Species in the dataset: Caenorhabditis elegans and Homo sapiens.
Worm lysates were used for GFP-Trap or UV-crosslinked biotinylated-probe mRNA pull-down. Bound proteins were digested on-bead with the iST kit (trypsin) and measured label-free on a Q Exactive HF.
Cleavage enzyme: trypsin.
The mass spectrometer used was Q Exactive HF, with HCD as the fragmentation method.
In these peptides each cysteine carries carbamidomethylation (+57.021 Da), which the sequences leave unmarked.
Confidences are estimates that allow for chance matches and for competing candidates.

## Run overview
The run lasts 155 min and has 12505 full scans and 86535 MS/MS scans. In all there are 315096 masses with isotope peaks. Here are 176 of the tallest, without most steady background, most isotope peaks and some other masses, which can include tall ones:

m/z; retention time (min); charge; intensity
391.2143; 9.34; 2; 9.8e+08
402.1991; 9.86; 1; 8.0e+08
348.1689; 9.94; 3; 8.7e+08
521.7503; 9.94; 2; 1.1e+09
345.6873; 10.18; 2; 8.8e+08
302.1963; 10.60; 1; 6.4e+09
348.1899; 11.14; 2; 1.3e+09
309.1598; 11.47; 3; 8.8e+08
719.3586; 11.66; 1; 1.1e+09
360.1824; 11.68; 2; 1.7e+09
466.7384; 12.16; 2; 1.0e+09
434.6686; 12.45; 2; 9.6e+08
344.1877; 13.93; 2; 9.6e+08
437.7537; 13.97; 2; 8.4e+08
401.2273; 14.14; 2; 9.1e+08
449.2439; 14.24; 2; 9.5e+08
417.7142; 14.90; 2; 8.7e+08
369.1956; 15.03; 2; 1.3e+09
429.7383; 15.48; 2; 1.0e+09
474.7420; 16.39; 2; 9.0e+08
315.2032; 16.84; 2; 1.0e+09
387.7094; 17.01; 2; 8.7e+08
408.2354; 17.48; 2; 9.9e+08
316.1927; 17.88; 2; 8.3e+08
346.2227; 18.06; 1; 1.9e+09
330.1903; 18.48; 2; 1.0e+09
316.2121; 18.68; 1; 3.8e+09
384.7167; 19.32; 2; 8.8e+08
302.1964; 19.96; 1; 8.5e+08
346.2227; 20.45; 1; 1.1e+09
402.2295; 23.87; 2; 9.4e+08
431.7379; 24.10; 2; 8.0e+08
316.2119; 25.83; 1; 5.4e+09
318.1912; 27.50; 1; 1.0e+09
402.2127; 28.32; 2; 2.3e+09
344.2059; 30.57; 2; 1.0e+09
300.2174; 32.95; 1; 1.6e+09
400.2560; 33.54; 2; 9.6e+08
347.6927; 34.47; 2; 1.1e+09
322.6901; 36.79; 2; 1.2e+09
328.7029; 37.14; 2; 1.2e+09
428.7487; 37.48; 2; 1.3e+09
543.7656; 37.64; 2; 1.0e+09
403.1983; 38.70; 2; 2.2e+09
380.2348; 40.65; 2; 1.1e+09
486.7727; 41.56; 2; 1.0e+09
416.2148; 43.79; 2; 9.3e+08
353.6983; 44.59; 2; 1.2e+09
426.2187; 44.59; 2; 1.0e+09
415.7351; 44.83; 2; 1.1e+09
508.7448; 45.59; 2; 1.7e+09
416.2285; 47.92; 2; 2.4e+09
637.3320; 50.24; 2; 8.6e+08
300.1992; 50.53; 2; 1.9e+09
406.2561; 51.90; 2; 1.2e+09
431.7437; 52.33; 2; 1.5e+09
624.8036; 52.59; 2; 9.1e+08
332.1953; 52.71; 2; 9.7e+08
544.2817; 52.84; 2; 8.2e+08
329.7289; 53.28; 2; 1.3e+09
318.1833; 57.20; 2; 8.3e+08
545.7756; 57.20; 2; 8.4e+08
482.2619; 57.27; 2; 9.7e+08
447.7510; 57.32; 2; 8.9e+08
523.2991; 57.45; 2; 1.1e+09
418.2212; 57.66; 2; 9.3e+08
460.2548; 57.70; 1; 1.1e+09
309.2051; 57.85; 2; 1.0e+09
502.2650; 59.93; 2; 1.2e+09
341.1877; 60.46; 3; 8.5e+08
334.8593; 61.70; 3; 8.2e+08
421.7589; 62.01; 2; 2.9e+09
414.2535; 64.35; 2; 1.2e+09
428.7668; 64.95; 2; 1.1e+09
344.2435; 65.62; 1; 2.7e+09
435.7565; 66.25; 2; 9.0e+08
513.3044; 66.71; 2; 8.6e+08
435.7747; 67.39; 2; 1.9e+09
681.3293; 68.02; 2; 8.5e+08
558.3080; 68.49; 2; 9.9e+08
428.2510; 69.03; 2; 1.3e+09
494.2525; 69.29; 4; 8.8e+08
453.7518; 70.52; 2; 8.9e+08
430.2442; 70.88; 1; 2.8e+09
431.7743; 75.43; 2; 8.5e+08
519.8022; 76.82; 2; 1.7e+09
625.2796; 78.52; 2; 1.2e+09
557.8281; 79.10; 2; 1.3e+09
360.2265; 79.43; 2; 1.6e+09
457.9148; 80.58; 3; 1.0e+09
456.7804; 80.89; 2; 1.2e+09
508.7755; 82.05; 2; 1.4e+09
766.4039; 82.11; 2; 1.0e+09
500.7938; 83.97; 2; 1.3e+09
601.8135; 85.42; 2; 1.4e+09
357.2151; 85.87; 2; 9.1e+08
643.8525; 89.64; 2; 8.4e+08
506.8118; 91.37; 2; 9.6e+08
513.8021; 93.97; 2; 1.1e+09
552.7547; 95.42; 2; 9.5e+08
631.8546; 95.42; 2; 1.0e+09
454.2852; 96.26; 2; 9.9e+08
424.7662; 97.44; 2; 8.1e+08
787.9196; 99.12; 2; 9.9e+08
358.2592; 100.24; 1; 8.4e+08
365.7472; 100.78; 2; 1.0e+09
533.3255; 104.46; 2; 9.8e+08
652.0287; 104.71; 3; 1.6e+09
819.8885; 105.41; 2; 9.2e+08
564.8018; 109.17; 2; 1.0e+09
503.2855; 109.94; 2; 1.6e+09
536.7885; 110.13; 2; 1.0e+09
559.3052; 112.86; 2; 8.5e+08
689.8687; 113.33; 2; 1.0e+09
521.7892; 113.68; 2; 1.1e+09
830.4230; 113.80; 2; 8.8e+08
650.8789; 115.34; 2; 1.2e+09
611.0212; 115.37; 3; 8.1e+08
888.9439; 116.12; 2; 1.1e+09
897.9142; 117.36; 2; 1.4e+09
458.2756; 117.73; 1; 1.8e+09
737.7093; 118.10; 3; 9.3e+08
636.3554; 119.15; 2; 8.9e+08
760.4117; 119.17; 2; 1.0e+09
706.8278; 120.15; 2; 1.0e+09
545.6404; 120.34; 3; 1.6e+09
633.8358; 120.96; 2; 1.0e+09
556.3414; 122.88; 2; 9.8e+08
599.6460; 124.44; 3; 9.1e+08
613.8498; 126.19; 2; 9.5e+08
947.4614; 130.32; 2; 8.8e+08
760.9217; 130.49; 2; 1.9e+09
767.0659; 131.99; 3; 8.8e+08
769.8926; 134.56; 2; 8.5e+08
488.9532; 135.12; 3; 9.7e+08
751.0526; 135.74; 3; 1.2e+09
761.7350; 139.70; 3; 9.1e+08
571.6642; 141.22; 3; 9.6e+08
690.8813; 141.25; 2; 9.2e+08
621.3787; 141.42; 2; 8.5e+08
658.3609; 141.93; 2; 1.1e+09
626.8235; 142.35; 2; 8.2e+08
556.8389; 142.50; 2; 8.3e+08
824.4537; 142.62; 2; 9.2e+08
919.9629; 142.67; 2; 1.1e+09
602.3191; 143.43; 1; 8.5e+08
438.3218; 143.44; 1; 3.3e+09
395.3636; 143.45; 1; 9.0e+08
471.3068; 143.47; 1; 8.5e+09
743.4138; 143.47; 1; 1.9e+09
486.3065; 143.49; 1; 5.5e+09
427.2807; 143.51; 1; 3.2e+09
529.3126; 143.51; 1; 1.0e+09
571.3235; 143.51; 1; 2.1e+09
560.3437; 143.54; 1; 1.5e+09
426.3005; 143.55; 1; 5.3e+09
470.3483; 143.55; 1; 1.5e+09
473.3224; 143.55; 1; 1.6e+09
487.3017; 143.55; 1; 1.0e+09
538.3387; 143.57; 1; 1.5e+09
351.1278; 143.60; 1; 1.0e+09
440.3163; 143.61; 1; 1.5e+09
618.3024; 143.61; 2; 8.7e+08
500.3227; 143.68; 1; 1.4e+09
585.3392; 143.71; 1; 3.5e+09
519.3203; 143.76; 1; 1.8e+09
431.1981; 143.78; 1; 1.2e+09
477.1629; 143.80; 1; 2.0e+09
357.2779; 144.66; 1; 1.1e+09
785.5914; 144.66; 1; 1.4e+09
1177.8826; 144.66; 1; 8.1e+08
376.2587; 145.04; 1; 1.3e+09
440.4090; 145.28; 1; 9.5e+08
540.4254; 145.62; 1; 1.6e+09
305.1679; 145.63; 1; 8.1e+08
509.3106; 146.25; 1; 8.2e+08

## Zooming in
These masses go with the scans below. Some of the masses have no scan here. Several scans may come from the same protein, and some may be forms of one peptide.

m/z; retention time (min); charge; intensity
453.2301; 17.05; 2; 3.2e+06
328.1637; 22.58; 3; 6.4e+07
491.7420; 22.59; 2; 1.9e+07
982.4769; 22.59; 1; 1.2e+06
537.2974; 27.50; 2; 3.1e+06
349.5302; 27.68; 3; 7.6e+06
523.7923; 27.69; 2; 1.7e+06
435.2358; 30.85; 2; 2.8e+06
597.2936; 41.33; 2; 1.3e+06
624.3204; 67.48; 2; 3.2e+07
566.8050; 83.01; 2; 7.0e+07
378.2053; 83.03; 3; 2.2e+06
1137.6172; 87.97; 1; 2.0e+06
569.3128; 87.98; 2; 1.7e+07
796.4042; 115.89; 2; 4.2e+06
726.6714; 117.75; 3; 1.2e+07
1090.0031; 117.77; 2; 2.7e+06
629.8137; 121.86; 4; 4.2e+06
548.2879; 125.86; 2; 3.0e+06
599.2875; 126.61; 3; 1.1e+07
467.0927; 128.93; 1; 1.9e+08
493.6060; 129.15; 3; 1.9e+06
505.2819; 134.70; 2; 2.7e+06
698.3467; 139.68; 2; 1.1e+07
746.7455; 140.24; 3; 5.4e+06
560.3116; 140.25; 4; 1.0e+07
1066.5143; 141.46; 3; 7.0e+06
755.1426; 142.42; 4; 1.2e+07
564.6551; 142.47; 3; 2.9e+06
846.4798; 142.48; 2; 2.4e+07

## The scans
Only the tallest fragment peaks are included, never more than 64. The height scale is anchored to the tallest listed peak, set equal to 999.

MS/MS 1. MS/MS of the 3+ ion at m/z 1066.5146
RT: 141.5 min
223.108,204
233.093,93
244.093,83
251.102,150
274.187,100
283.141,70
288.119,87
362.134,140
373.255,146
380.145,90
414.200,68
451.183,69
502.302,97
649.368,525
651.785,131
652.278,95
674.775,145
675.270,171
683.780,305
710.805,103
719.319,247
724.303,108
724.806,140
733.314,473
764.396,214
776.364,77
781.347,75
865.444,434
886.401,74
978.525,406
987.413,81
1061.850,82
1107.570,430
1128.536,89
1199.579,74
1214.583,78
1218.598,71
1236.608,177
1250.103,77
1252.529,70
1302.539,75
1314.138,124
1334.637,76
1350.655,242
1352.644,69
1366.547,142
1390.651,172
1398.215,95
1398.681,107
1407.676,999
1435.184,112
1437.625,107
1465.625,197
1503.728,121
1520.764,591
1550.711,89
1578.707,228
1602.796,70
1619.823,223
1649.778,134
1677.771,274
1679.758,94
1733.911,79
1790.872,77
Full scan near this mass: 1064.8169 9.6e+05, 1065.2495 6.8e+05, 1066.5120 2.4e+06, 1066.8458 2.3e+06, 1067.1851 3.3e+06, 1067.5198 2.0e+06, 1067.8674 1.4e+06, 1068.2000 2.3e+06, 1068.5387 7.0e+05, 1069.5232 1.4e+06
Peak identities: 274.19 is y2, 373.26 is y3, 502.30 is y4, 649.37 is y5, 764.40 is y6, 865.44 is y7, 978.53 is y8, 1107.57 is y9, 1236.61 is y10, 1350.66 is y11, 1407.68 is y12, 1520.76 is y13, 1619.82 is y14, 251.10 is b2, 380.15 is b3, 451.18 is b4, 1366.55 is b12, 683.78 is b12++, 1465.63 is b13, 733.31 is b13++, 1578.71 is b14, 1677.77 is b15, 1790.87 is b16, 1218.60 is y10-H2O, 1390.65 is y12-NH3, 1503.73 is y13-NH3, 1602.80 is y14-NH3, 233.09 is b2-H2O, 362.13 is b3-H2O, 674.78 is b12-H2O++, 675.27 is b12-NH3++, 724.30 is b13-H2O++, 724.81 is b13-NH3++, 781.35 is b14-NH3++, 223.11 is a2, 1437.63 is a13, 1550.71 is a14, 1649.78 is a15, 244.09 is internal EN, 288.12 is internal SEA, 414.20 is internal IGNE
Proposed peptide: YSEAEDENRGTNVLVIGNEELTDFEVVR
Probability correct: 99%
Runners-up: none
From: Apyrase apy-1 (apy-1, Q19202)

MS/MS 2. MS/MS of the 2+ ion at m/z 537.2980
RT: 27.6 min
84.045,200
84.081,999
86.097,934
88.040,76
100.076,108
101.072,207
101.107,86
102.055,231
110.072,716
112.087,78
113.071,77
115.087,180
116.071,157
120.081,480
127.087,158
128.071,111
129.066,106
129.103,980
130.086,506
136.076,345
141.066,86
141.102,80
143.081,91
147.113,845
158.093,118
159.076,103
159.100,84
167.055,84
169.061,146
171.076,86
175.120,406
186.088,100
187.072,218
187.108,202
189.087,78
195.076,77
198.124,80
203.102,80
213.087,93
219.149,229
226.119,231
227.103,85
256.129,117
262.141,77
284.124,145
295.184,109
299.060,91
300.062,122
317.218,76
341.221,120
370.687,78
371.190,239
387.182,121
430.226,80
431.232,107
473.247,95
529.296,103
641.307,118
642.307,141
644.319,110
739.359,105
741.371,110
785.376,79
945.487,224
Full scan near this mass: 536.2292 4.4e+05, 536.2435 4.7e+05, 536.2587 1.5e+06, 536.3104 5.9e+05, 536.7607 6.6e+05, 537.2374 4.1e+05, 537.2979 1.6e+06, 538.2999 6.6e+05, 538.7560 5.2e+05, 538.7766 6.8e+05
Peak identities: 147.11 is y1, 317.22 is y3, 945.49 is y9, 473.25 is y9++, 129.10 is y1-H2O, 130.09 is y1-NH3, 739.36 is b7-H2O, 101.11 is a1, 84.08 is K-NH3 immonium, 86.10 is L/I immonium, 88.04 is D immonium
Proposed peptide: KPDDVTTGLK
Probability correct: 90%
Runners-up: none
From: Phosphoprotein (CELE_F53A2.3, O45548)

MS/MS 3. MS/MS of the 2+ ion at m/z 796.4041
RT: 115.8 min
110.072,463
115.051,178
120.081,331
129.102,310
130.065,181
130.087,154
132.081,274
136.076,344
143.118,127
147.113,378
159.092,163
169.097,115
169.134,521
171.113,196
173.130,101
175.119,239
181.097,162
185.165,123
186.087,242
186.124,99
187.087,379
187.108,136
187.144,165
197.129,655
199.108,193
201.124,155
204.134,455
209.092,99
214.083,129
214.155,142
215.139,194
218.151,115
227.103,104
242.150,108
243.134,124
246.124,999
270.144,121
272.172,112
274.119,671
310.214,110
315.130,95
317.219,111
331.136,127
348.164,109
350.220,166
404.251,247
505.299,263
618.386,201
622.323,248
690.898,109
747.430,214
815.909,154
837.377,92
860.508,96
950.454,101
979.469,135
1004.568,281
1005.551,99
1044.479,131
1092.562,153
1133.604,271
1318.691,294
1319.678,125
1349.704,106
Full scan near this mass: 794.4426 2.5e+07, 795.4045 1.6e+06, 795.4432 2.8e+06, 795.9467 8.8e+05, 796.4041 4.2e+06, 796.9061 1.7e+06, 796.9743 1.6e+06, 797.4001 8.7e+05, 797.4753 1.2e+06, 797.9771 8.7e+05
Peak identities: 147.11 is y1, 204.13 is y2, 317.22 is y3, 404.25 is y4, 505.30 is y5, 618.39 is y6, 747.43 is y7, 860.51 is y8, 1004.57 is y10, 1133.60 is y11, 1318.69 is y13, 274.12 is b2, 331.14 is b3, 129.10 is y1-H2O, 130.09 is y1-NH3, 186.12 is y2-H2O, 187.11 is y2-NH3, 622.32 is y12-H2O++, 246.12 is a2, 315.13 is internal GQE, 159.09 is W immonium
Proposed peptide: SWGQEGSLELTSIGK
Probability correct: 99%
Runners-up: none
From: ACid Phosphatase family (acp-7, Q9GUF1)

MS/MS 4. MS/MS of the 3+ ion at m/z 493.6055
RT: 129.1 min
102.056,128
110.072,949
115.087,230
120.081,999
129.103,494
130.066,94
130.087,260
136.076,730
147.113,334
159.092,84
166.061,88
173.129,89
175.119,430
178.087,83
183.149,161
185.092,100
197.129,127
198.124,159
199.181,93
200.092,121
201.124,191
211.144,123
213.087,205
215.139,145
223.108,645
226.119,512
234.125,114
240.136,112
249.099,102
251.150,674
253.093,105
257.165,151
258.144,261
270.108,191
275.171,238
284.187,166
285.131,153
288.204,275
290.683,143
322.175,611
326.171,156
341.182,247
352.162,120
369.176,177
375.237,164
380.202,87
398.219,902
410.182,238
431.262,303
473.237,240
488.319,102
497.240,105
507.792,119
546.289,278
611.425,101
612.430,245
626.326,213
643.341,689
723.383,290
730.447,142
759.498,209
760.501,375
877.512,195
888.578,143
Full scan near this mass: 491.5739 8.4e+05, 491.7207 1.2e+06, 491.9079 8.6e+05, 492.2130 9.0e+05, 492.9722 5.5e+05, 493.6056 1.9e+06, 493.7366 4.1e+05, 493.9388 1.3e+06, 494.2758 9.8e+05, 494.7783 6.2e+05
Peak identities: 147.11 is y1, 275.17 is y2, 431.26 is y4, 546.29 is y5, 643.34 is y6, 322.18 is y6++, 251.15 is b2, 398.22 is b3, 723.38 is b6, 129.10 is y1-H2O, 130.09 is y1-NH3, 258.14 is y2-NH3, 183.15 is internal PI-CO, 185.09 is internal PD-CO, 211.14 is internal PI, 213.09 is internal PD, 270.11 is internal PDG, 326.17 is internal PID, 369.18 is internal PDGV, 473.24 is internal FPID, 497.24 is internal PDGVQ, 110.07 is H immonium, 120.08 is F immonium
Proposed peptide: LHFPIDLPDGVQK
Probability correct: 99%
Runners-up: none
From: Tudor domain-containing protein (CELE_K02F6.7, O16628)

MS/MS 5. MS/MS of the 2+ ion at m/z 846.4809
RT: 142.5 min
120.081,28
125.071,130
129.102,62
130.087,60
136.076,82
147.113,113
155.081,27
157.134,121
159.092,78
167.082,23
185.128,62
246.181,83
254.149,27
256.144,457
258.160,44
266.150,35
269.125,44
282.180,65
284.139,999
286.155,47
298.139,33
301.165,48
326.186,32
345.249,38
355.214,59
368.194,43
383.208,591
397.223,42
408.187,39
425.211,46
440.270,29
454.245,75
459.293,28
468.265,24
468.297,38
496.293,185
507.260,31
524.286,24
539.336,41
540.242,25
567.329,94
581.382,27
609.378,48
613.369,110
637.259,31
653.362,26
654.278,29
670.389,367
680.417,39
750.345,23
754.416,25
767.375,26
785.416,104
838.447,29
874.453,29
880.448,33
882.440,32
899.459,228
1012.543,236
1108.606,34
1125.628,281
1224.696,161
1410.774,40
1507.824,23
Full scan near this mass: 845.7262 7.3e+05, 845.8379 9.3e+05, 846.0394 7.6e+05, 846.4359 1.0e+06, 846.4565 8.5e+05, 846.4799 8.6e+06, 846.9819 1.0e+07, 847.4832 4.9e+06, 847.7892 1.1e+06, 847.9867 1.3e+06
Peak identities: 147.11 is y1, 246.18 is y2, 345.25 is y3, 459.29 is y4, 613.37 is y6, 670.39 is y7, 785.42 is y8, 899.46 is y9, 1012.54 is y10, 1125.63 is y11, 1224.70 is y12, 1410.77 is y13, 1507.82 is y14, 754.42 is y14++, 185.13 is b2, 282.18 is b3, 468.27 is b4, 567.33 is b5, 680.42 is b6, 129.10 is y1-H2O, 130.09 is y1-NH3, 653.36 is y7-NH3, 882.44 is y9-NH3, 1108.61 is y11-NH3, 157.13 is a2, 539.34 is a5, 155.08 is internal GP, 256.14 is internal PW-CO, 258.16 is internal WV-CO, 269.13 is internal PGN, 284.14 is internal PW, 286.16 is internal WV, 368.19 is internal PGNV, 383.21 is internal PWV, 397.22 is internal LPW, 496.29 is internal LPWV, 609.38 is internal PWVLL, 159.09 is W immonium
Proposed peptide: ALPWVLLNDGPGNVVK
Probability correct: 99%
Runners-up: none
From: Apyrase apy-1 (apy-1, Q19202)

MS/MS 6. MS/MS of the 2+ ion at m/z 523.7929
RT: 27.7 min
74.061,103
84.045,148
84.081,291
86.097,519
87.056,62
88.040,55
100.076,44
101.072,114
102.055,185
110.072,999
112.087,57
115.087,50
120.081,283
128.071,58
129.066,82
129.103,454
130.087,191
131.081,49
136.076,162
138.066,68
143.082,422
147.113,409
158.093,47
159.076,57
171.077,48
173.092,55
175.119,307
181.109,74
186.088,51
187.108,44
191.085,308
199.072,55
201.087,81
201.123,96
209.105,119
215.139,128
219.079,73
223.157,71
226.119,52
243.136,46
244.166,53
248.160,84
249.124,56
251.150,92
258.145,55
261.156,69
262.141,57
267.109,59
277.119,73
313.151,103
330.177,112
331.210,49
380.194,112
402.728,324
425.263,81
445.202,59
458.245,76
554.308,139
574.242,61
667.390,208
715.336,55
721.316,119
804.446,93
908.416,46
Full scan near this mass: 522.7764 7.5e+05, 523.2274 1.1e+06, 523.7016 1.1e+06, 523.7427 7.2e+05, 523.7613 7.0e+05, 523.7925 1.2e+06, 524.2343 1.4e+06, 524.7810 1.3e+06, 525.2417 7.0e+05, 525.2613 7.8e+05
Peak identities: 175.12 is y1, 425.26 is y3, 554.31 is y4, 667.39 is y5, 804.45 is y6, 402.73 is y6++, 243.14 is b2, 380.19 is b3, 158.09 is y1-NH3, 458.25 is y7-H2O++, 215.14 is a2, 84.05 is E-H2O immonium, 86.10 is L/I immonium, 102.06 is E immonium, 110.07 is H immonium, 112.09 is R-NH3 immonium
Proposed peptide: LEHLEHIR
Probability correct: 98%
Runners-up: none
From: Inositol-3-phosphate synthase (inos-1, G5ED01)

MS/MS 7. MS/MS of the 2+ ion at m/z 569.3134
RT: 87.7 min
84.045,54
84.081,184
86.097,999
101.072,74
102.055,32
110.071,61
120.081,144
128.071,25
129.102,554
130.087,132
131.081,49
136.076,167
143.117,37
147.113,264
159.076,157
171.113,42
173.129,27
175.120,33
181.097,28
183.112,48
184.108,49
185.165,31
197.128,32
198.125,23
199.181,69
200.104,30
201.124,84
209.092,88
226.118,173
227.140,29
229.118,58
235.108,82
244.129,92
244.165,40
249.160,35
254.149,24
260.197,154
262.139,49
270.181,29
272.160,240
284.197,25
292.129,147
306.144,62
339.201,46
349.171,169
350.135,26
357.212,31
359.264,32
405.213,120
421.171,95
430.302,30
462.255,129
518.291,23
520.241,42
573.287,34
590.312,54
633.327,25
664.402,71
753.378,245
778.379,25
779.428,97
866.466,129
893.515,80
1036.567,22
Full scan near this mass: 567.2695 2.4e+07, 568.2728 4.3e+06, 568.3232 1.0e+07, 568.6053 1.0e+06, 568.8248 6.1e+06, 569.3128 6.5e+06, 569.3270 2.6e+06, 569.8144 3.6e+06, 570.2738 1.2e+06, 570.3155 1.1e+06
Peak identities: 147.11 is y1, 262.14 is y2, 349.17 is y3, 462.26 is y4, 590.31 is y5, 753.38 is y6, 866.47 is y7, 1036.57 is y9, 159.08 is b2, 272.16 is b3, 129.10 is y1-H2O, 130.09 is y1-NH3, 244.13 is y2-H2O, 573.29 is y5-NH3, 254.15 is b3-H2O, 131.08 is a2, 244.17 is a3, 143.12 is internal GL-CO, 171.11 is internal GL, 173.13 is internal IS-CO, 183.11 is internal IS-H2O, 201.12 is internal IS, 284.20 is internal GLI, 292.13 is internal YQ, 405.21 is internal IYQ, 84.05 is Q-NH3 immonium, 84.08 is K-NH3 immonium, 86.10 is L/I immonium, 101.07 is Q immonium, 136.08 is Y immonium
Proposed peptide: TGLIYQISDK
Probability correct: 99%
Runners-up: none
From: Apyrase apy-1 (apy-1, Q19202)
Likely interfering peptide: DKLDSFAVIK (2+, m/z 568.32): 260.20 is y2, 357.21 is b3, 359.26 is y3, 430.30 is y4, 664.40 is y6, 779.43 is y7

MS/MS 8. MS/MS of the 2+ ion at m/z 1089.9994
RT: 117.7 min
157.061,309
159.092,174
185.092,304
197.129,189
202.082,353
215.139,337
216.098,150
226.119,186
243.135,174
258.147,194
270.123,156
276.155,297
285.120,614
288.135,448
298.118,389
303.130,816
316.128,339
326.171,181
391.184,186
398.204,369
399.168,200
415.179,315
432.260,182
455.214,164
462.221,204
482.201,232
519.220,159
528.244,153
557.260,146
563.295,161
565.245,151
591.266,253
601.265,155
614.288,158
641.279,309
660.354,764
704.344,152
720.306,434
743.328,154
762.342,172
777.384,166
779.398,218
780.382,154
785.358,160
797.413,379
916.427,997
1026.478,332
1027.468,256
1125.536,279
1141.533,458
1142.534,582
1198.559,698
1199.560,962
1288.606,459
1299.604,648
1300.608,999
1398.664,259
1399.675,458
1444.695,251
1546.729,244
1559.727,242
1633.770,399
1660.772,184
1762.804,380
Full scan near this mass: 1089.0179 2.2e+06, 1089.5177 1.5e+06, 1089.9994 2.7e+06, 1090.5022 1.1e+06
Peak identities: 432.26 is y3, 563.30 is y4, 660.35 is y5, 797.41 is y6, 1026.48 is y8, 1125.54 is y9, 1288.61 is y10, 1444.70 is y12, 1559.73 is y13, 1660.77 is y14, 316.13 is b2, 298.12 is b2-H2O, 399.17 is b3-H2O, 601.27 is b5-H2O, 288.14 is a2, 415.18 is internal PMW, 159.09 is W immonium
Proposed peptide: EWTTTDGVYVNDHPMWVK as its M+1 isotope
Probability correct: 90%
Runners-up: none
From: Apyrase apy-1 (apy-1, Q19202)

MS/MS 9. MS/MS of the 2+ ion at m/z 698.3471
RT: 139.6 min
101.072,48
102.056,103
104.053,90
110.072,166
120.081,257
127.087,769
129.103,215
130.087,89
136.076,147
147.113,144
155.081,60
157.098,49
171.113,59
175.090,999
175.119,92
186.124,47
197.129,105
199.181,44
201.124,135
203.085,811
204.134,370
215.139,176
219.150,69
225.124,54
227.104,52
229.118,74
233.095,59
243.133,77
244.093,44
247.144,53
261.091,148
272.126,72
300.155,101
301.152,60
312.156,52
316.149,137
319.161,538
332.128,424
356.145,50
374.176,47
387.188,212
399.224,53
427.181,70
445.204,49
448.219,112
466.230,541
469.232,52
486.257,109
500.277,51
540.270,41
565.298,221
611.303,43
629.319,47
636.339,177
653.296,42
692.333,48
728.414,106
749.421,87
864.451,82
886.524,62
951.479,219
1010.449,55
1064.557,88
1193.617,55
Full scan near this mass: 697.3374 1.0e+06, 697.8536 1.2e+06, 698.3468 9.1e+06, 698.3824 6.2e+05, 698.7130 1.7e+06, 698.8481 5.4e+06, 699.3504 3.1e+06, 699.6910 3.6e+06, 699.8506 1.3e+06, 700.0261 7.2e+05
Peak identities: 147.11 is y1, 204.13 is y2, 319.16 is y3, 466.23 is y4, 565.30 is y5, 636.34 is y6, 749.42 is y7, 864.45 is y8, 951.48 is y9, 1064.56 is y10, 1193.62 is y11, 203.09 is b2, 332.13 is b3, 129.10 is y1-H2O, 130.09 is y1-NH3, 186.12 is y2-H2O, 301.15 is y3-H2O, 448.22 is y4-H2O, 175.09 is a2, 171.11 is internal AV, 201.12 is internal LS, 215.14 is internal EL-CO, 219.15 is internal VF-CO, 225.12 is internal EL-H2O, 229.12 is internal DL, 233.10 is internal ME-CO, 243.13 is internal EL, 247.14 is internal VF, 261.09 is internal ME, 300.16 is internal DLA, 316.15 is internal LSD, 374.18 is internal MEL, 387.19 is internal SDLA, 399.22 is internal DLAV, 102.06 is E immonium, 104.05 is M immonium, 120.08 is F immonium
Proposed peptide: AMELSDLAVFN(deam)GK
Probability correct: 99%
Runners-up: none
From: Apyrase apy-1 (apy-1, Q19202)

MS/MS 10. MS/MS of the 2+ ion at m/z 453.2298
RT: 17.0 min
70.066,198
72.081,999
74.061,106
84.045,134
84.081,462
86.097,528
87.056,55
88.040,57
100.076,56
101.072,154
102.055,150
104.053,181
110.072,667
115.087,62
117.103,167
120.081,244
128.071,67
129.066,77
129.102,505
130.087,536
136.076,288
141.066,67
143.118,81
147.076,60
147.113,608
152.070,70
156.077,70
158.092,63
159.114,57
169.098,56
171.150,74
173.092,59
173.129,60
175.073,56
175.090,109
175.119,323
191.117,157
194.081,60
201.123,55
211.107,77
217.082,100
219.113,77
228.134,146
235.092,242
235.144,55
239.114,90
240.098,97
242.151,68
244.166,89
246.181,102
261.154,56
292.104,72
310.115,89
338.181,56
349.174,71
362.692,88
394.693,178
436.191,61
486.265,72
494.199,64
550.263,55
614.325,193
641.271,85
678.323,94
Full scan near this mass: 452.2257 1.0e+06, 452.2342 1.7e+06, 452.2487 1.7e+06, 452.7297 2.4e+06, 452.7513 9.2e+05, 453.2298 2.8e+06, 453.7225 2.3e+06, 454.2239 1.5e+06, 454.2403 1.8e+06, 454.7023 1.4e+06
Peak identities: 175.12 is y1, 550.26 is y4, 678.32 is y5, 228.13 is b2, 158.09 is y1-NH3, 486.27 is y4-CH4SO, 614.33 is y5-CH4SO, 394.69 is y6-H2O++, 211.11 is b2-NH3, 338.18 is b3-H2O, 72.08 is V immonium, 84.05 is Q-NH3 immonium, 86.10 is L/I immonium, 88.04 is D immonium, 101.07 is Q immonium, 104.05 is M immonium
Proposed peptide: VQQLM(ox)DR
Probability correct: 95%
Runners-up: none
From: Charged multivesicular body protein 1b (did-2, Q9TXI3)

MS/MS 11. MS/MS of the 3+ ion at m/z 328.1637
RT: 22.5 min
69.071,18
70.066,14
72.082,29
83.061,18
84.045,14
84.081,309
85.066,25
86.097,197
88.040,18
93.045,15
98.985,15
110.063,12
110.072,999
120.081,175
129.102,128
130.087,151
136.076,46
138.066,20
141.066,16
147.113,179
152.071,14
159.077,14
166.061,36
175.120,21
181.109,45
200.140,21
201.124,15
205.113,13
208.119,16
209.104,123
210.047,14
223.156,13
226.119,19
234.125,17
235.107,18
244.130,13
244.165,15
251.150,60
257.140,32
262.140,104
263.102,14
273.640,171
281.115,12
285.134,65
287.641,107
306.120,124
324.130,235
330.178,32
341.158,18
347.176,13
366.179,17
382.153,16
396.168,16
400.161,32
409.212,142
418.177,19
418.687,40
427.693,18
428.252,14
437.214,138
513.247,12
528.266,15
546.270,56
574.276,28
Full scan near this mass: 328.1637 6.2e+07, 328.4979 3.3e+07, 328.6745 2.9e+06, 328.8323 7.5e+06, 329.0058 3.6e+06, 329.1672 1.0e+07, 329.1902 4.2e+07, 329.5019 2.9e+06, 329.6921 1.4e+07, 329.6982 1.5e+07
Peak identities: 147.11 is y1, 262.14 is y2, 409.21 is y3, 546.27 is y4, 273.64 is y4++, 330.18 is y5++, 209.10 is b2, 324.13 is b3, 437.21 is b4, 574.28 is b5, 287.64 is b5++, 418.69 is b7++, 129.10 is y1-H2O, 130.09 is y1-NH3, 244.13 is y2-H2O, 528.27 is y4-H2O, 306.12 is b3-H2O, 181.11 is a2, 223.16 is internal IH-CO, 235.11 is internal FD-CO, 251.15 is internal IH, 257.14 is internal HF-CO, 263.10 is internal FD, 285.13 is internal HF, 366.18 is internal DIH, 400.16 is internal HFD, 513.25 is internal DIHF, 84.08 is K-NH3 immonium, 86.10 is L/I immonium, 88.04 is D immonium, 110.07 is H immonium, 120.08 is F immonium
Proposed peptide: HADIHFDK
Probability correct: 99%
Runners-up: none
From: Apyrase apy-1 (apy-1, Q19202)

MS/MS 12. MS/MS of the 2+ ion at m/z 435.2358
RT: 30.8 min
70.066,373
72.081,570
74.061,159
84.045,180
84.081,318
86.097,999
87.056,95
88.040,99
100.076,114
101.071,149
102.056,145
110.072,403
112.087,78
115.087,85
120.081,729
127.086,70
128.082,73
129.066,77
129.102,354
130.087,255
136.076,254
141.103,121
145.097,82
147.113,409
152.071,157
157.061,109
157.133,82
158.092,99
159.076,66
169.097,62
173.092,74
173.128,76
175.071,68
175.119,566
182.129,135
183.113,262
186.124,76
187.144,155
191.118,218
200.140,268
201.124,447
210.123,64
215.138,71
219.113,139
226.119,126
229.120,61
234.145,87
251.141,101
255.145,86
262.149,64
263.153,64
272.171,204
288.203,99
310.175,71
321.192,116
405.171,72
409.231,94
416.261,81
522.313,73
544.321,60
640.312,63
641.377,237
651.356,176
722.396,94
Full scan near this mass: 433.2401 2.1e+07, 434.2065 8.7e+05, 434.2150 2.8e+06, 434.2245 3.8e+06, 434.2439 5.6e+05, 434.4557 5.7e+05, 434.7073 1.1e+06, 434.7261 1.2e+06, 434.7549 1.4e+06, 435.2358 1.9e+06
Peak identities: 175.12 is y1, 272.17 is y2, 409.23 is y3, 522.31 is y4, 651.36 is y5, 722.40 is y6, 219.11 is b2, 158.09 is y1-NH3, 255.15 is y2-NH3, 191.12 is a2, 70.07 is P immonium, 84.05 is E-H2O immonium, 86.10 is L/I immonium, 102.06 is E immonium, 110.07 is H immonium, 112.09 is R-NH3 immonium, 120.08 is F immonium
Proposed peptide: FAEIHPR
Probability correct: 99%
Runners-up: none
From: ACid Phosphatase family (acp-7, Q9GUF1)

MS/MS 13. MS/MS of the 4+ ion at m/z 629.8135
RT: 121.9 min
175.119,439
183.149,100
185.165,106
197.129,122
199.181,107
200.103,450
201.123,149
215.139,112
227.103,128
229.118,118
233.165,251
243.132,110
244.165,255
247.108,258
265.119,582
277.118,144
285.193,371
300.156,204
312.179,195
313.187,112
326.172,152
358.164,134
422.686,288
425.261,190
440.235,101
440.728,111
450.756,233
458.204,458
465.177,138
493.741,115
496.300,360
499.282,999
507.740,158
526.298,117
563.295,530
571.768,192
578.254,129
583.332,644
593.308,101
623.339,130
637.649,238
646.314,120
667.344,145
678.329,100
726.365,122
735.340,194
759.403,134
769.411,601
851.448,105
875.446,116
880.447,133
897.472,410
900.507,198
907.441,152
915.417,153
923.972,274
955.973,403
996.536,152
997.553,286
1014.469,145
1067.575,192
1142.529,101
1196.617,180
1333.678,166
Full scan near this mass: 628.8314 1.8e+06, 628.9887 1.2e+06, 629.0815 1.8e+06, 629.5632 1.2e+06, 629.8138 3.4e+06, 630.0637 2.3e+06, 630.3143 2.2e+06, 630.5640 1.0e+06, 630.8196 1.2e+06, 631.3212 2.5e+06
Peak identities: 175.12 is y1, 312.18 is y2, 425.26 is y3, 496.30 is y4, 583.33 is y5, 769.41 is y6, 897.47 is y7, 996.54 is y8, 1067.58 is y9, 1196.62 is y10, 1333.68 is y11, 667.34 is y11++, 907.44 is y15++, 955.97 is y16++, 637.65 is y16+++, 200.10 is b3, 313.19 is b4, 880.45 is y7-NH3, 440.24 is y7-H2O++, 440.73 is y7-NH3++, 875.45 is y15-CH4SO++, 923.97 is y16-CH4SO++, 285.19 is a4, 300.16 is internal GIE
Proposed peptide: AAGIEYPGYM(ox)IHEAVQWSAIHR as its M+1 isotope
Probability correct: 80%
Runners-up: AAGIEYP(ox)GYMIHEAVQWSAIHR as its M+1 isotope 20%
Too few site-determining ions to place the modification firmly.
From: Apyrase apy-1 (apy-1, Q19202)

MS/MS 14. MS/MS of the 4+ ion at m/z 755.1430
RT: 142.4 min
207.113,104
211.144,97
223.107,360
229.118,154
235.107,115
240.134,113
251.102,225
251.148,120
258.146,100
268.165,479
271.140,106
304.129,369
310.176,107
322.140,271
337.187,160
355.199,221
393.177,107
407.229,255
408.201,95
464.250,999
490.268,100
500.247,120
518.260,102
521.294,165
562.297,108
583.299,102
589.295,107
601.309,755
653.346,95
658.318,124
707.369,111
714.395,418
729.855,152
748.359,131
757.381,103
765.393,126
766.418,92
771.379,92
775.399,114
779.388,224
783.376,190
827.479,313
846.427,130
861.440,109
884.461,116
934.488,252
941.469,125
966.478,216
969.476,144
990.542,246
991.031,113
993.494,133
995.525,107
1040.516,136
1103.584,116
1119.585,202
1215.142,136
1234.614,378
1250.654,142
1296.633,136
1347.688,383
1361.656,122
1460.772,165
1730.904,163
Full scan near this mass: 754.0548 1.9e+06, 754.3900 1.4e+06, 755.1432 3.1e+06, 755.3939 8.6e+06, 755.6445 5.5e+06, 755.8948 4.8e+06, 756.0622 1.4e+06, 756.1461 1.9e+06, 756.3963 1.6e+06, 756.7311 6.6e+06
Peak identities: 310.18 is y2, 407.23 is y3, 464.25 is y4, 601.31 is y5, 714.40 is y6, 827.48 is y7, 990.54 is y8, 1119.59 is y9, 1234.61 is y10, 1347.69 is y11, 1460.77 is y12, 1730.90 is y15, 934.49 is y16++, 991.03 is y17++, 1250.65 is y22++, 268.17 is b3, 355.20 is b4, 518.26 is b5, 589.30 is b6, 775.40 is b8, 729.86 is b14++, 779.39 is b15++, 337.19 is b4-H2O, 500.25 is b5-H2O, 658.32 is b7-H2O, 757.38 is b8-H2O, 941.47 is b18-NH3++, 490.27 is a5, 207.11 is internal YA-CO, 223.11 is internal SY-CO, 229.12 is internal DI, 235.11 is internal YA, 240.13 is internal VAS-H2O, 251.10 is internal SY, 258.15 is internal VAS, 271.14 is internal GNV, 304.13 is internal ASY-H2O, 322.14 is internal ASY, 393.18 is internal ASYA, 408.20 is internal HGNV
Proposed peptide: PVASYASVFDIHGNVILDEYLLHGPYK
Probability correct: 99%
Runners-up: none
From: Apyrase apy-1 (apy-1, Q19202)

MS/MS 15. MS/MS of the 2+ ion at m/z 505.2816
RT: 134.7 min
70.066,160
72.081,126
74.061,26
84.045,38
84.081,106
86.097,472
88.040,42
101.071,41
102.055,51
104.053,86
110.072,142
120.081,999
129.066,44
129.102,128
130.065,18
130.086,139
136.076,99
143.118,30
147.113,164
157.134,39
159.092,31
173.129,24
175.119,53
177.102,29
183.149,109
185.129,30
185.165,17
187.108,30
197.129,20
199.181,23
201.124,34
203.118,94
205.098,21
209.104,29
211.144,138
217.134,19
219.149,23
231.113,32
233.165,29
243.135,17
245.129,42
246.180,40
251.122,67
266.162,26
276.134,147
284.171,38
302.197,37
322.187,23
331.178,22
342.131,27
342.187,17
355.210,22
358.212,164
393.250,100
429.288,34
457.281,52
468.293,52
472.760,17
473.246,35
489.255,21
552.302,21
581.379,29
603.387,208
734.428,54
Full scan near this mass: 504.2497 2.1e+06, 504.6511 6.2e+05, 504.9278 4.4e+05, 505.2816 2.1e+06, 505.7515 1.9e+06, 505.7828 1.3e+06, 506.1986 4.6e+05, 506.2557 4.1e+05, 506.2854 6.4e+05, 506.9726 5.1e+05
Peak identities: 147.11 is y1, 246.18 is y2, 393.25 is y3, 603.39 is y5, 302.20 is y5++, 734.43 is y6, 129.07 is b2, 276.13 is b3, 129.10 is y1-H2O, 130.09 is y1-NH3, 101.07 is a2, 177.10 is internal GF-CO, 183.15 is internal PI-CO, 205.10 is internal GF, 211.14 is internal PI, 342.19 is internal MPI, 358.21 is internal PIF, 457.28 is internal PIFV, 489.26 is internal FMPI, 70.07 is P immonium, 72.08 is V immonium, 84.08 is K-NH3 immonium, 86.10 is L/I immonium, 104.05 is M immonium, 120.08 is F immonium
Proposed peptide: AGFMPIFVK
Probability correct: 99%
Runners-up: none
From: 28S ribosomal protein S18c, mitochondrial (mrps-18.c, Q22483)

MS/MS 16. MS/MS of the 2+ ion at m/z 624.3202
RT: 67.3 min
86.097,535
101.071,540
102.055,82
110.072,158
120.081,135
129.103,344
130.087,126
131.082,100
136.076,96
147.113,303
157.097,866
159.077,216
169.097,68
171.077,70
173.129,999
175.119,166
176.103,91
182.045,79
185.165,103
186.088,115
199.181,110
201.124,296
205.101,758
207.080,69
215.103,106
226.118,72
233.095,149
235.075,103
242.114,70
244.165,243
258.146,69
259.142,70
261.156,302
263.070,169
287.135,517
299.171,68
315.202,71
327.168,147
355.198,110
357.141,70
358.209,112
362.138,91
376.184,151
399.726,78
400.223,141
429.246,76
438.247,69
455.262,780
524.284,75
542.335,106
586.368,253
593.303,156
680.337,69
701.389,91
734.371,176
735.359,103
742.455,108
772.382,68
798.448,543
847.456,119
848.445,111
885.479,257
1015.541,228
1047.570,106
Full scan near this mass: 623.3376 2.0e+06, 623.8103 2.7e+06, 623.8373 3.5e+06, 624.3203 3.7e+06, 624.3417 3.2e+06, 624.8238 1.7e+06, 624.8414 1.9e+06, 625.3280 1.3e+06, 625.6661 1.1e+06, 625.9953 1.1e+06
Peak identities: 147.11 is y1, 244.17 is y2, 315.20 is y3, 429.25 is y4, 542.34 is y5, 742.46 is y7, 1015.54 is y10, 233.10 is b2, 129.10 is y1-H2O, 130.09 is y1-NH3, 205.10 is a2, 299.17 is internal LNA, 86.10 is L/I immonium
Proposed peptide: TMDGTTVLNAPK
Probability correct: 99%
Runners-up: none
From: Charged multivesicular body protein 1b (did-2, Q9TXI3)
Likely interfering peptide: SIGDIGHLPPNK (2+, m/z 624.34): 201.12 is b2, 258.15 is b3, 261.16 is y2, 358.21 is y3, 455.26 is y4, 680.34 is b7

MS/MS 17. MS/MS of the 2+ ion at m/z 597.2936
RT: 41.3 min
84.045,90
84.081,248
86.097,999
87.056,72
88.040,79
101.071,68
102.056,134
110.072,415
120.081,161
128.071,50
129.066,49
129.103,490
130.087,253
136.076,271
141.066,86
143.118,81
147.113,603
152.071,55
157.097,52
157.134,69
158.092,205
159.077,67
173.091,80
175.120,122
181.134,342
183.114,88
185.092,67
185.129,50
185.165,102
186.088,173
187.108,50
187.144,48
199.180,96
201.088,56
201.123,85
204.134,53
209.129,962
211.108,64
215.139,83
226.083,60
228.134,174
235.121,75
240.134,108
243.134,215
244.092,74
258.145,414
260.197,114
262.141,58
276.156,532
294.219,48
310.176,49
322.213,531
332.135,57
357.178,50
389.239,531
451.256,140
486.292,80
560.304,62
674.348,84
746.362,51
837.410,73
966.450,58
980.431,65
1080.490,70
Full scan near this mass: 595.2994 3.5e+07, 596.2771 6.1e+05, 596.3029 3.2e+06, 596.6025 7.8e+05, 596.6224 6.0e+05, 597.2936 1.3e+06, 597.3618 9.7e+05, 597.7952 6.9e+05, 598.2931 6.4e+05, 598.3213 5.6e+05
Peak identities: 147.11 is y1, 260.20 is y2, 389.24 is y3, 560.30 is y5, 674.35 is y6, 837.41 is y7, 966.45 is y8, 1080.49 is y9, 228.13 is b2, 357.18 is b3, 129.10 is y1-H2O, 130.09 is y1-NH3, 211.11 is b2-NH3, 84.05 is E-H2O immonium, 84.08 is K-NH3 immonium, 86.10 is L/I immonium, 87.06 is N immonium, 102.06 is E immonium, 136.08 is Y immonium
Proposed peptide: INEYNGNELK
Probability correct: 99%
Runners-up: none
From: ACid Phosphatase family (acp-7, Q9GUF1)

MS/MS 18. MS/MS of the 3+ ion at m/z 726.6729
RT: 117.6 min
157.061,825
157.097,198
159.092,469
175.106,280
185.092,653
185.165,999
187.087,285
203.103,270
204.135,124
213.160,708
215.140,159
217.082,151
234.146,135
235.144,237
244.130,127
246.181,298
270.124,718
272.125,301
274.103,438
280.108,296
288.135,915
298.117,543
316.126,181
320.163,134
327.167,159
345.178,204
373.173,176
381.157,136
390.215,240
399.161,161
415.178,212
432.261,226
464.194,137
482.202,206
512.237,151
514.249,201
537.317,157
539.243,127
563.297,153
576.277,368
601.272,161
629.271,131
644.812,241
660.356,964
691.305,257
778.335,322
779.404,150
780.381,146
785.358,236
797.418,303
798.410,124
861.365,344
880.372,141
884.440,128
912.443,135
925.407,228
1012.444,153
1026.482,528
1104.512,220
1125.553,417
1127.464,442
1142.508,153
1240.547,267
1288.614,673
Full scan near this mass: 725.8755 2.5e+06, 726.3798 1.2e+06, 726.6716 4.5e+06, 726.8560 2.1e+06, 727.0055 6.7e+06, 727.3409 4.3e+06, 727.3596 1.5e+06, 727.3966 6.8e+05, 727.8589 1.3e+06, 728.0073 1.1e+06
Peak identities: 246.18 is y2, 432.26 is y3, 563.30 is y4, 660.36 is y5, 797.42 is y6, 912.44 is y7, 1026.48 is y8, 1125.55 is y9, 1288.61 is y10, 644.81 is y10++, 780.38 is y13++, 316.13 is b2, 298.12 is b2-H2O, 399.16 is b3-H2O, 288.14 is a2, 272.13 is internal DGV, 274.10 is internal TDG, 320.16 is internal GVY, 373.17 is internal TDGV, 415.18 is internal PMW, 514.25 is internal PMWV, 159.09 is W immonium
Proposed peptide: EWTTTDGVYVNDHPMWVK
Probability correct: 99%
Runners-up: none
From: Apyrase apy-1 (apy-1, Q19202)

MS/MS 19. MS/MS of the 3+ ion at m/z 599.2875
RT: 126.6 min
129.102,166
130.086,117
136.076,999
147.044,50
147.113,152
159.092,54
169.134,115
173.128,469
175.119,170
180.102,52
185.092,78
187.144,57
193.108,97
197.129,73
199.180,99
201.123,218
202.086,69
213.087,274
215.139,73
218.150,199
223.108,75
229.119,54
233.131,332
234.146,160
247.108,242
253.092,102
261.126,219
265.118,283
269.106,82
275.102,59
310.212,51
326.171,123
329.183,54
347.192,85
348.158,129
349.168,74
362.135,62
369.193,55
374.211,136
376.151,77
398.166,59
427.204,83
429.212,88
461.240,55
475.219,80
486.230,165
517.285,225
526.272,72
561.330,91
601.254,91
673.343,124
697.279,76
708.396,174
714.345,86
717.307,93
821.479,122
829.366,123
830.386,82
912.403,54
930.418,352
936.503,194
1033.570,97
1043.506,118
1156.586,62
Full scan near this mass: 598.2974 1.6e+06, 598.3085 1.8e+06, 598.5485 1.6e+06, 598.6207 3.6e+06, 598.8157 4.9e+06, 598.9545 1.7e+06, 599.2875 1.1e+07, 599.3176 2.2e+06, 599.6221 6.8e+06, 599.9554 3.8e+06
Peak identities: 147.11 is y1, 234.15 is y2, 349.17 is y3, 486.23 is y4, 601.25 is y5, 714.35 is y6, 829.37 is y7, 930.42 is y8, 1043.51 is y9, 1156.59 is y10, 129.10 is y1-H2O, 130.09 is y1-NH3, 912.40 is y8-H2O, 275.10 is b2-H2O, 362.14 is b3-H2O, 475.22 is b4-H2O, 265.12 is a2, 348.16 is internal SIM(ox), 374.21 is internal IM(ox)L, 461.24 is internal SIM(ox)L, 136.08 is Y immonium
Proposed peptide: EYSIM(ox)LITDLDHDSK
Probability correct: 99%
Runners-up: none
From: Apyrase apy-1 (apy-1, Q19202)
Likely interfering peptide: YPDLFTIEAK (2+, m/z 598.82): 218.15 is y2, 261.13 is b2, 347.19 is y3, 376.15 is b3, 708.40 is y6, 821.48 is y7, 936.50 is y8

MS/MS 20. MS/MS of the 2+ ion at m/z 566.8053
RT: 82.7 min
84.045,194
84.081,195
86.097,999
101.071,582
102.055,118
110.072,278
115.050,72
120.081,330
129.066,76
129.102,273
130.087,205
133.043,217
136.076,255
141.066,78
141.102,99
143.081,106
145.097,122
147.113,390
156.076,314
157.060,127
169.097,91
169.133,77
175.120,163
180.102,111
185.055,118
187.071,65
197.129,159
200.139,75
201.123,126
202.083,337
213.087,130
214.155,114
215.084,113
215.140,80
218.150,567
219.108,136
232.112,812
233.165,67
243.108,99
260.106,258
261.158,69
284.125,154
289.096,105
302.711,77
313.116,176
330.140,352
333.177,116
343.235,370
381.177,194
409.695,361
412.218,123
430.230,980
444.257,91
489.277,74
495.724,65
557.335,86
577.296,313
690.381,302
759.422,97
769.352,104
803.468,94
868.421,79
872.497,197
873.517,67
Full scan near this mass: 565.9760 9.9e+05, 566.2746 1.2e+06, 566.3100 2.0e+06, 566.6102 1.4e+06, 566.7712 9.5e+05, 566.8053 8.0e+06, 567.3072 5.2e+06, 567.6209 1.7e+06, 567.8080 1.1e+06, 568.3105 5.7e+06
Peak identities: 147.11 is y1, 218.15 is y2, 333.18 is y3, 430.23 is y4, 577.30 is y5, 690.38 is y6, 803.47 is y7, 202.08 is b2, 330.14 is b3, 129.10 is y1-H2O, 130.09 is y1-NH3, 200.14 is y2-H2O, 201.12 is y2-NH3, 412.22 is y4-H2O, 185.06 is b2-NH3, 313.12 is b3-NH3, 187.07 is internal DA, 213.09 is internal PD, 233.17 is internal LF-CO, 243.11 is internal NQ, 261.16 is internal LF, 284.13 is internal PDA, 84.05 is Q-NH3 immonium, 84.08 is K-NH3 immonium, 86.10 is L/I immonium, 101.07 is Q immonium, 120.08 is F immonium
Proposed peptide: SNQILFPDAK
Probability correct: 99%
Runners-up: none
From: Inositol-3-phosphate synthase (inos-1, G5ED01)

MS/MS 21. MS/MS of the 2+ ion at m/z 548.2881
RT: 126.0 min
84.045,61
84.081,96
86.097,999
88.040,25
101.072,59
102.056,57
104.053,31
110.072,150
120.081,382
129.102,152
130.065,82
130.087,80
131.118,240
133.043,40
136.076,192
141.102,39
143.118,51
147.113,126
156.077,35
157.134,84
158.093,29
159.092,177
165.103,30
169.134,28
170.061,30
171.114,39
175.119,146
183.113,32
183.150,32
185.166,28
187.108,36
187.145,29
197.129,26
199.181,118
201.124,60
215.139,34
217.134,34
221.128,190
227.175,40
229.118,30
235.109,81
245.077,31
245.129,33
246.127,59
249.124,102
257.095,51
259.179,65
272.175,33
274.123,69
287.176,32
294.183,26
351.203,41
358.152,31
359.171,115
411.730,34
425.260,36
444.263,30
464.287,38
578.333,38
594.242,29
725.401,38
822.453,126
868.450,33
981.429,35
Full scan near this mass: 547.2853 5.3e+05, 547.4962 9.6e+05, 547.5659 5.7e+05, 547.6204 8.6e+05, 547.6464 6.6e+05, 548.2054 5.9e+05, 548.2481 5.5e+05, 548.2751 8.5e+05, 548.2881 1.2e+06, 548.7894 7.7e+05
Peak identities: 147.11 is y1, 294.18 is y2, 351.20 is y3, 464.29 is y4, 578.33 is y5, 725.40 is y6, 822.45 is y7, 411.73 is y7++, 274.12 is b2, 129.10 is y1-H2O, 130.09 is y1-NH3, 246.13 is a2, 359.17 is internal PFN, 84.08 is K-NH3 immonium, 86.10 is L/I immonium, 120.08 is F immonium, 133.04 is C(cam) immonium
Proposed peptide: LCPFNIGFK
Probability correct: 99%
Runners-up: none
From: Phosphoprotein (CELE_F53A2.3, O45548)

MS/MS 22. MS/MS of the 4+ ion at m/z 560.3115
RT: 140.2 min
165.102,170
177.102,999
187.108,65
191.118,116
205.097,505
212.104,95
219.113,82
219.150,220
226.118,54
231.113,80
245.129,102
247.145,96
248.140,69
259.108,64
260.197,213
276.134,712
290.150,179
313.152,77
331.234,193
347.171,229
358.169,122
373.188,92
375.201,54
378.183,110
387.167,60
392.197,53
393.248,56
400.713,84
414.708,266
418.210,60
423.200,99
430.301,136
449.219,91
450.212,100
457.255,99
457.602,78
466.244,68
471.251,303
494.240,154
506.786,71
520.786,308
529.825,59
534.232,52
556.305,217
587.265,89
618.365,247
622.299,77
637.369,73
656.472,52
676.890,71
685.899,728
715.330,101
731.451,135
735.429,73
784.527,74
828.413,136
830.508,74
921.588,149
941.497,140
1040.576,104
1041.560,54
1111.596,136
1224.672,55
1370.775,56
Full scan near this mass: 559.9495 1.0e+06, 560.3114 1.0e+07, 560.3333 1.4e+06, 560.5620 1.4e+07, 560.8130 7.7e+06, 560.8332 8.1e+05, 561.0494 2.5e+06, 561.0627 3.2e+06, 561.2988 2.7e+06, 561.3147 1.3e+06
Peak identities: 260.20 is y2, 331.23 is y3, 430.30 is y4, 656.47 is y6, 784.53 is y7, 921.59 is y8, 529.83 is y9++, 637.37 is y11++, 685.90 is y12++, 457.60 is y12+++, 735.43 is y13++, 205.10 is b2, 276.13 is b3, 347.17 is b4, 494.24 is b5, 622.30 is b6, 676.89 is y12-H2O++, 177.10 is a2, 248.14 is a3, 466.24 is a5, 191.12 is internal FA-CO, 212.10 is internal PN, 219.11 is internal FA, 219.15 is internal FV-CO, 247.15 is internal FV, 290.15 is internal FAA, 313.15 is internal PNT, 375.20 is internal QFV, 418.21 is internal AAFQ, 423.20 is internal FQF, 450.21 is internal PNTH, 587.27 is internal PNTHH, 715.33 is internal PNTHHQ
Proposed peptide: GFAAFQFVPNTHHQLIVAIK
Probability correct: 99%
Runners-up: none
From: Apyrase apy-1 (apy-1, Q19202)

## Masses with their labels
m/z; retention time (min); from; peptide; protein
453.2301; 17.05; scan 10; VQQLM(ox)DR; did-2
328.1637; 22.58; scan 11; HADIHFDK; apy-1
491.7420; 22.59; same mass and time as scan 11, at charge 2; HADIHFDK; apy-1
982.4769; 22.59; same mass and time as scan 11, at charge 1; HADIHFDK; apy-1
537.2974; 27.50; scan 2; KPDDVTTGLK; Phosphoprotein (O45548)
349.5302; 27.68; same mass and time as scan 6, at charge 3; LEHLEHIR; inos-1
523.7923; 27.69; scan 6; LEHLEHIR; inos-1
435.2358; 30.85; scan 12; FAEIHPR; acp-7
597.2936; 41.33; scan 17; INEYNGNELK; acp-7
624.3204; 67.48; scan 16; TMDGTTVLNAPK; did-2
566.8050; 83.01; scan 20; SNQILFPDAK; inos-1
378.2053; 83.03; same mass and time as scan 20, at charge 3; SNQILFPDAK; inos-1
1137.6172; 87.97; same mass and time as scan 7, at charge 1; TGLIYQISDK; apy-1
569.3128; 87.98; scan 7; TGLIYQISDK; apy-1
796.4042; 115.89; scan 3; SWGQEGSLELTSIGK; acp-7
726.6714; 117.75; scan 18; EWTTTDGVYVNDHPMWVK; apy-1
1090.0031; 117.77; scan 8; EWTTTDGVYVNDHPMWVK as its M+1 isotope; apy-1
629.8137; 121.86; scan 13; AAGIEYPGYM(ox)IHEAVQWSAIHR as its M+1 isotope (site uncertain); apy-1
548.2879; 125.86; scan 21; LCPFNIGFK; Phosphoprotein (O45548)
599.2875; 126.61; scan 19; EYSIM(ox)LITDLDHDSK; apy-1
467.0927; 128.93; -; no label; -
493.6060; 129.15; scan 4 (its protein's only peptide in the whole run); LHFPIDLPDGVQK; Tudor domain-containing protein (O16628) (rests on one peptide)
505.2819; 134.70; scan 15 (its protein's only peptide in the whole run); AGFMPIFVK; mrps-18.c (rests on one peptide)
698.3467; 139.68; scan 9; AMELSDLAVFN(deam)GK; apy-1
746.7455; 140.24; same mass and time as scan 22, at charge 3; GFAAFQFVPNTHHQLIVAIK; apy-1
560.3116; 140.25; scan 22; GFAAFQFVPNTHHQLIVAIK; apy-1
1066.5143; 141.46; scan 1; YSEAEDENRGTNVLVIGNEELTDFEVVR; apy-1
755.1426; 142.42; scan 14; PVASYASVFDIHGNVILDEYLLHGPYK; apy-1
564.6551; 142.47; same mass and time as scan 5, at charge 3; ALPWVLLNDGPGNVVK; apy-1
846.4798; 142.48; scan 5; ALPWVLLNDGPGNVVK; apy-1

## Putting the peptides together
- Scans 1, 5, 7, 8, 9, 11, 13, 14, 18, 19 and 22: 10 peptides of Apyrase apy-1 (apy-1, Q19202). These scans cover residues 56-70, 92-99, 115-127, 135-144, 146-161, 183-200, 223-244, 258-285, 295-314 and 322-348 of its 355 residues.
- Scans 2 and 21: 2 peptides of Phosphoprotein (CELE_F53A2.3, O45548). These scans cover residues 92-100 and 167-176 of its 321 residues.
- Scans 3, 12 and 17: 3 peptides of ACid Phosphatase family (acp-7, Q9GUF1). These scans cover residues 58-72, 230-239 and 245-251 of its 422 residues.
- Scans 6 and 20: 2 peptides of Inositol-3-phosphate synthase (inos-1, G5ED01). These scans cover residues 209-216 and 375-384 of its 525 residues.
- Scans 10 and 16: 2 peptides of Charged multivesicular body protein 1b (did-2, Q9TXI3). These scans cover residues 117-123 and 141-152 of its 205 residues.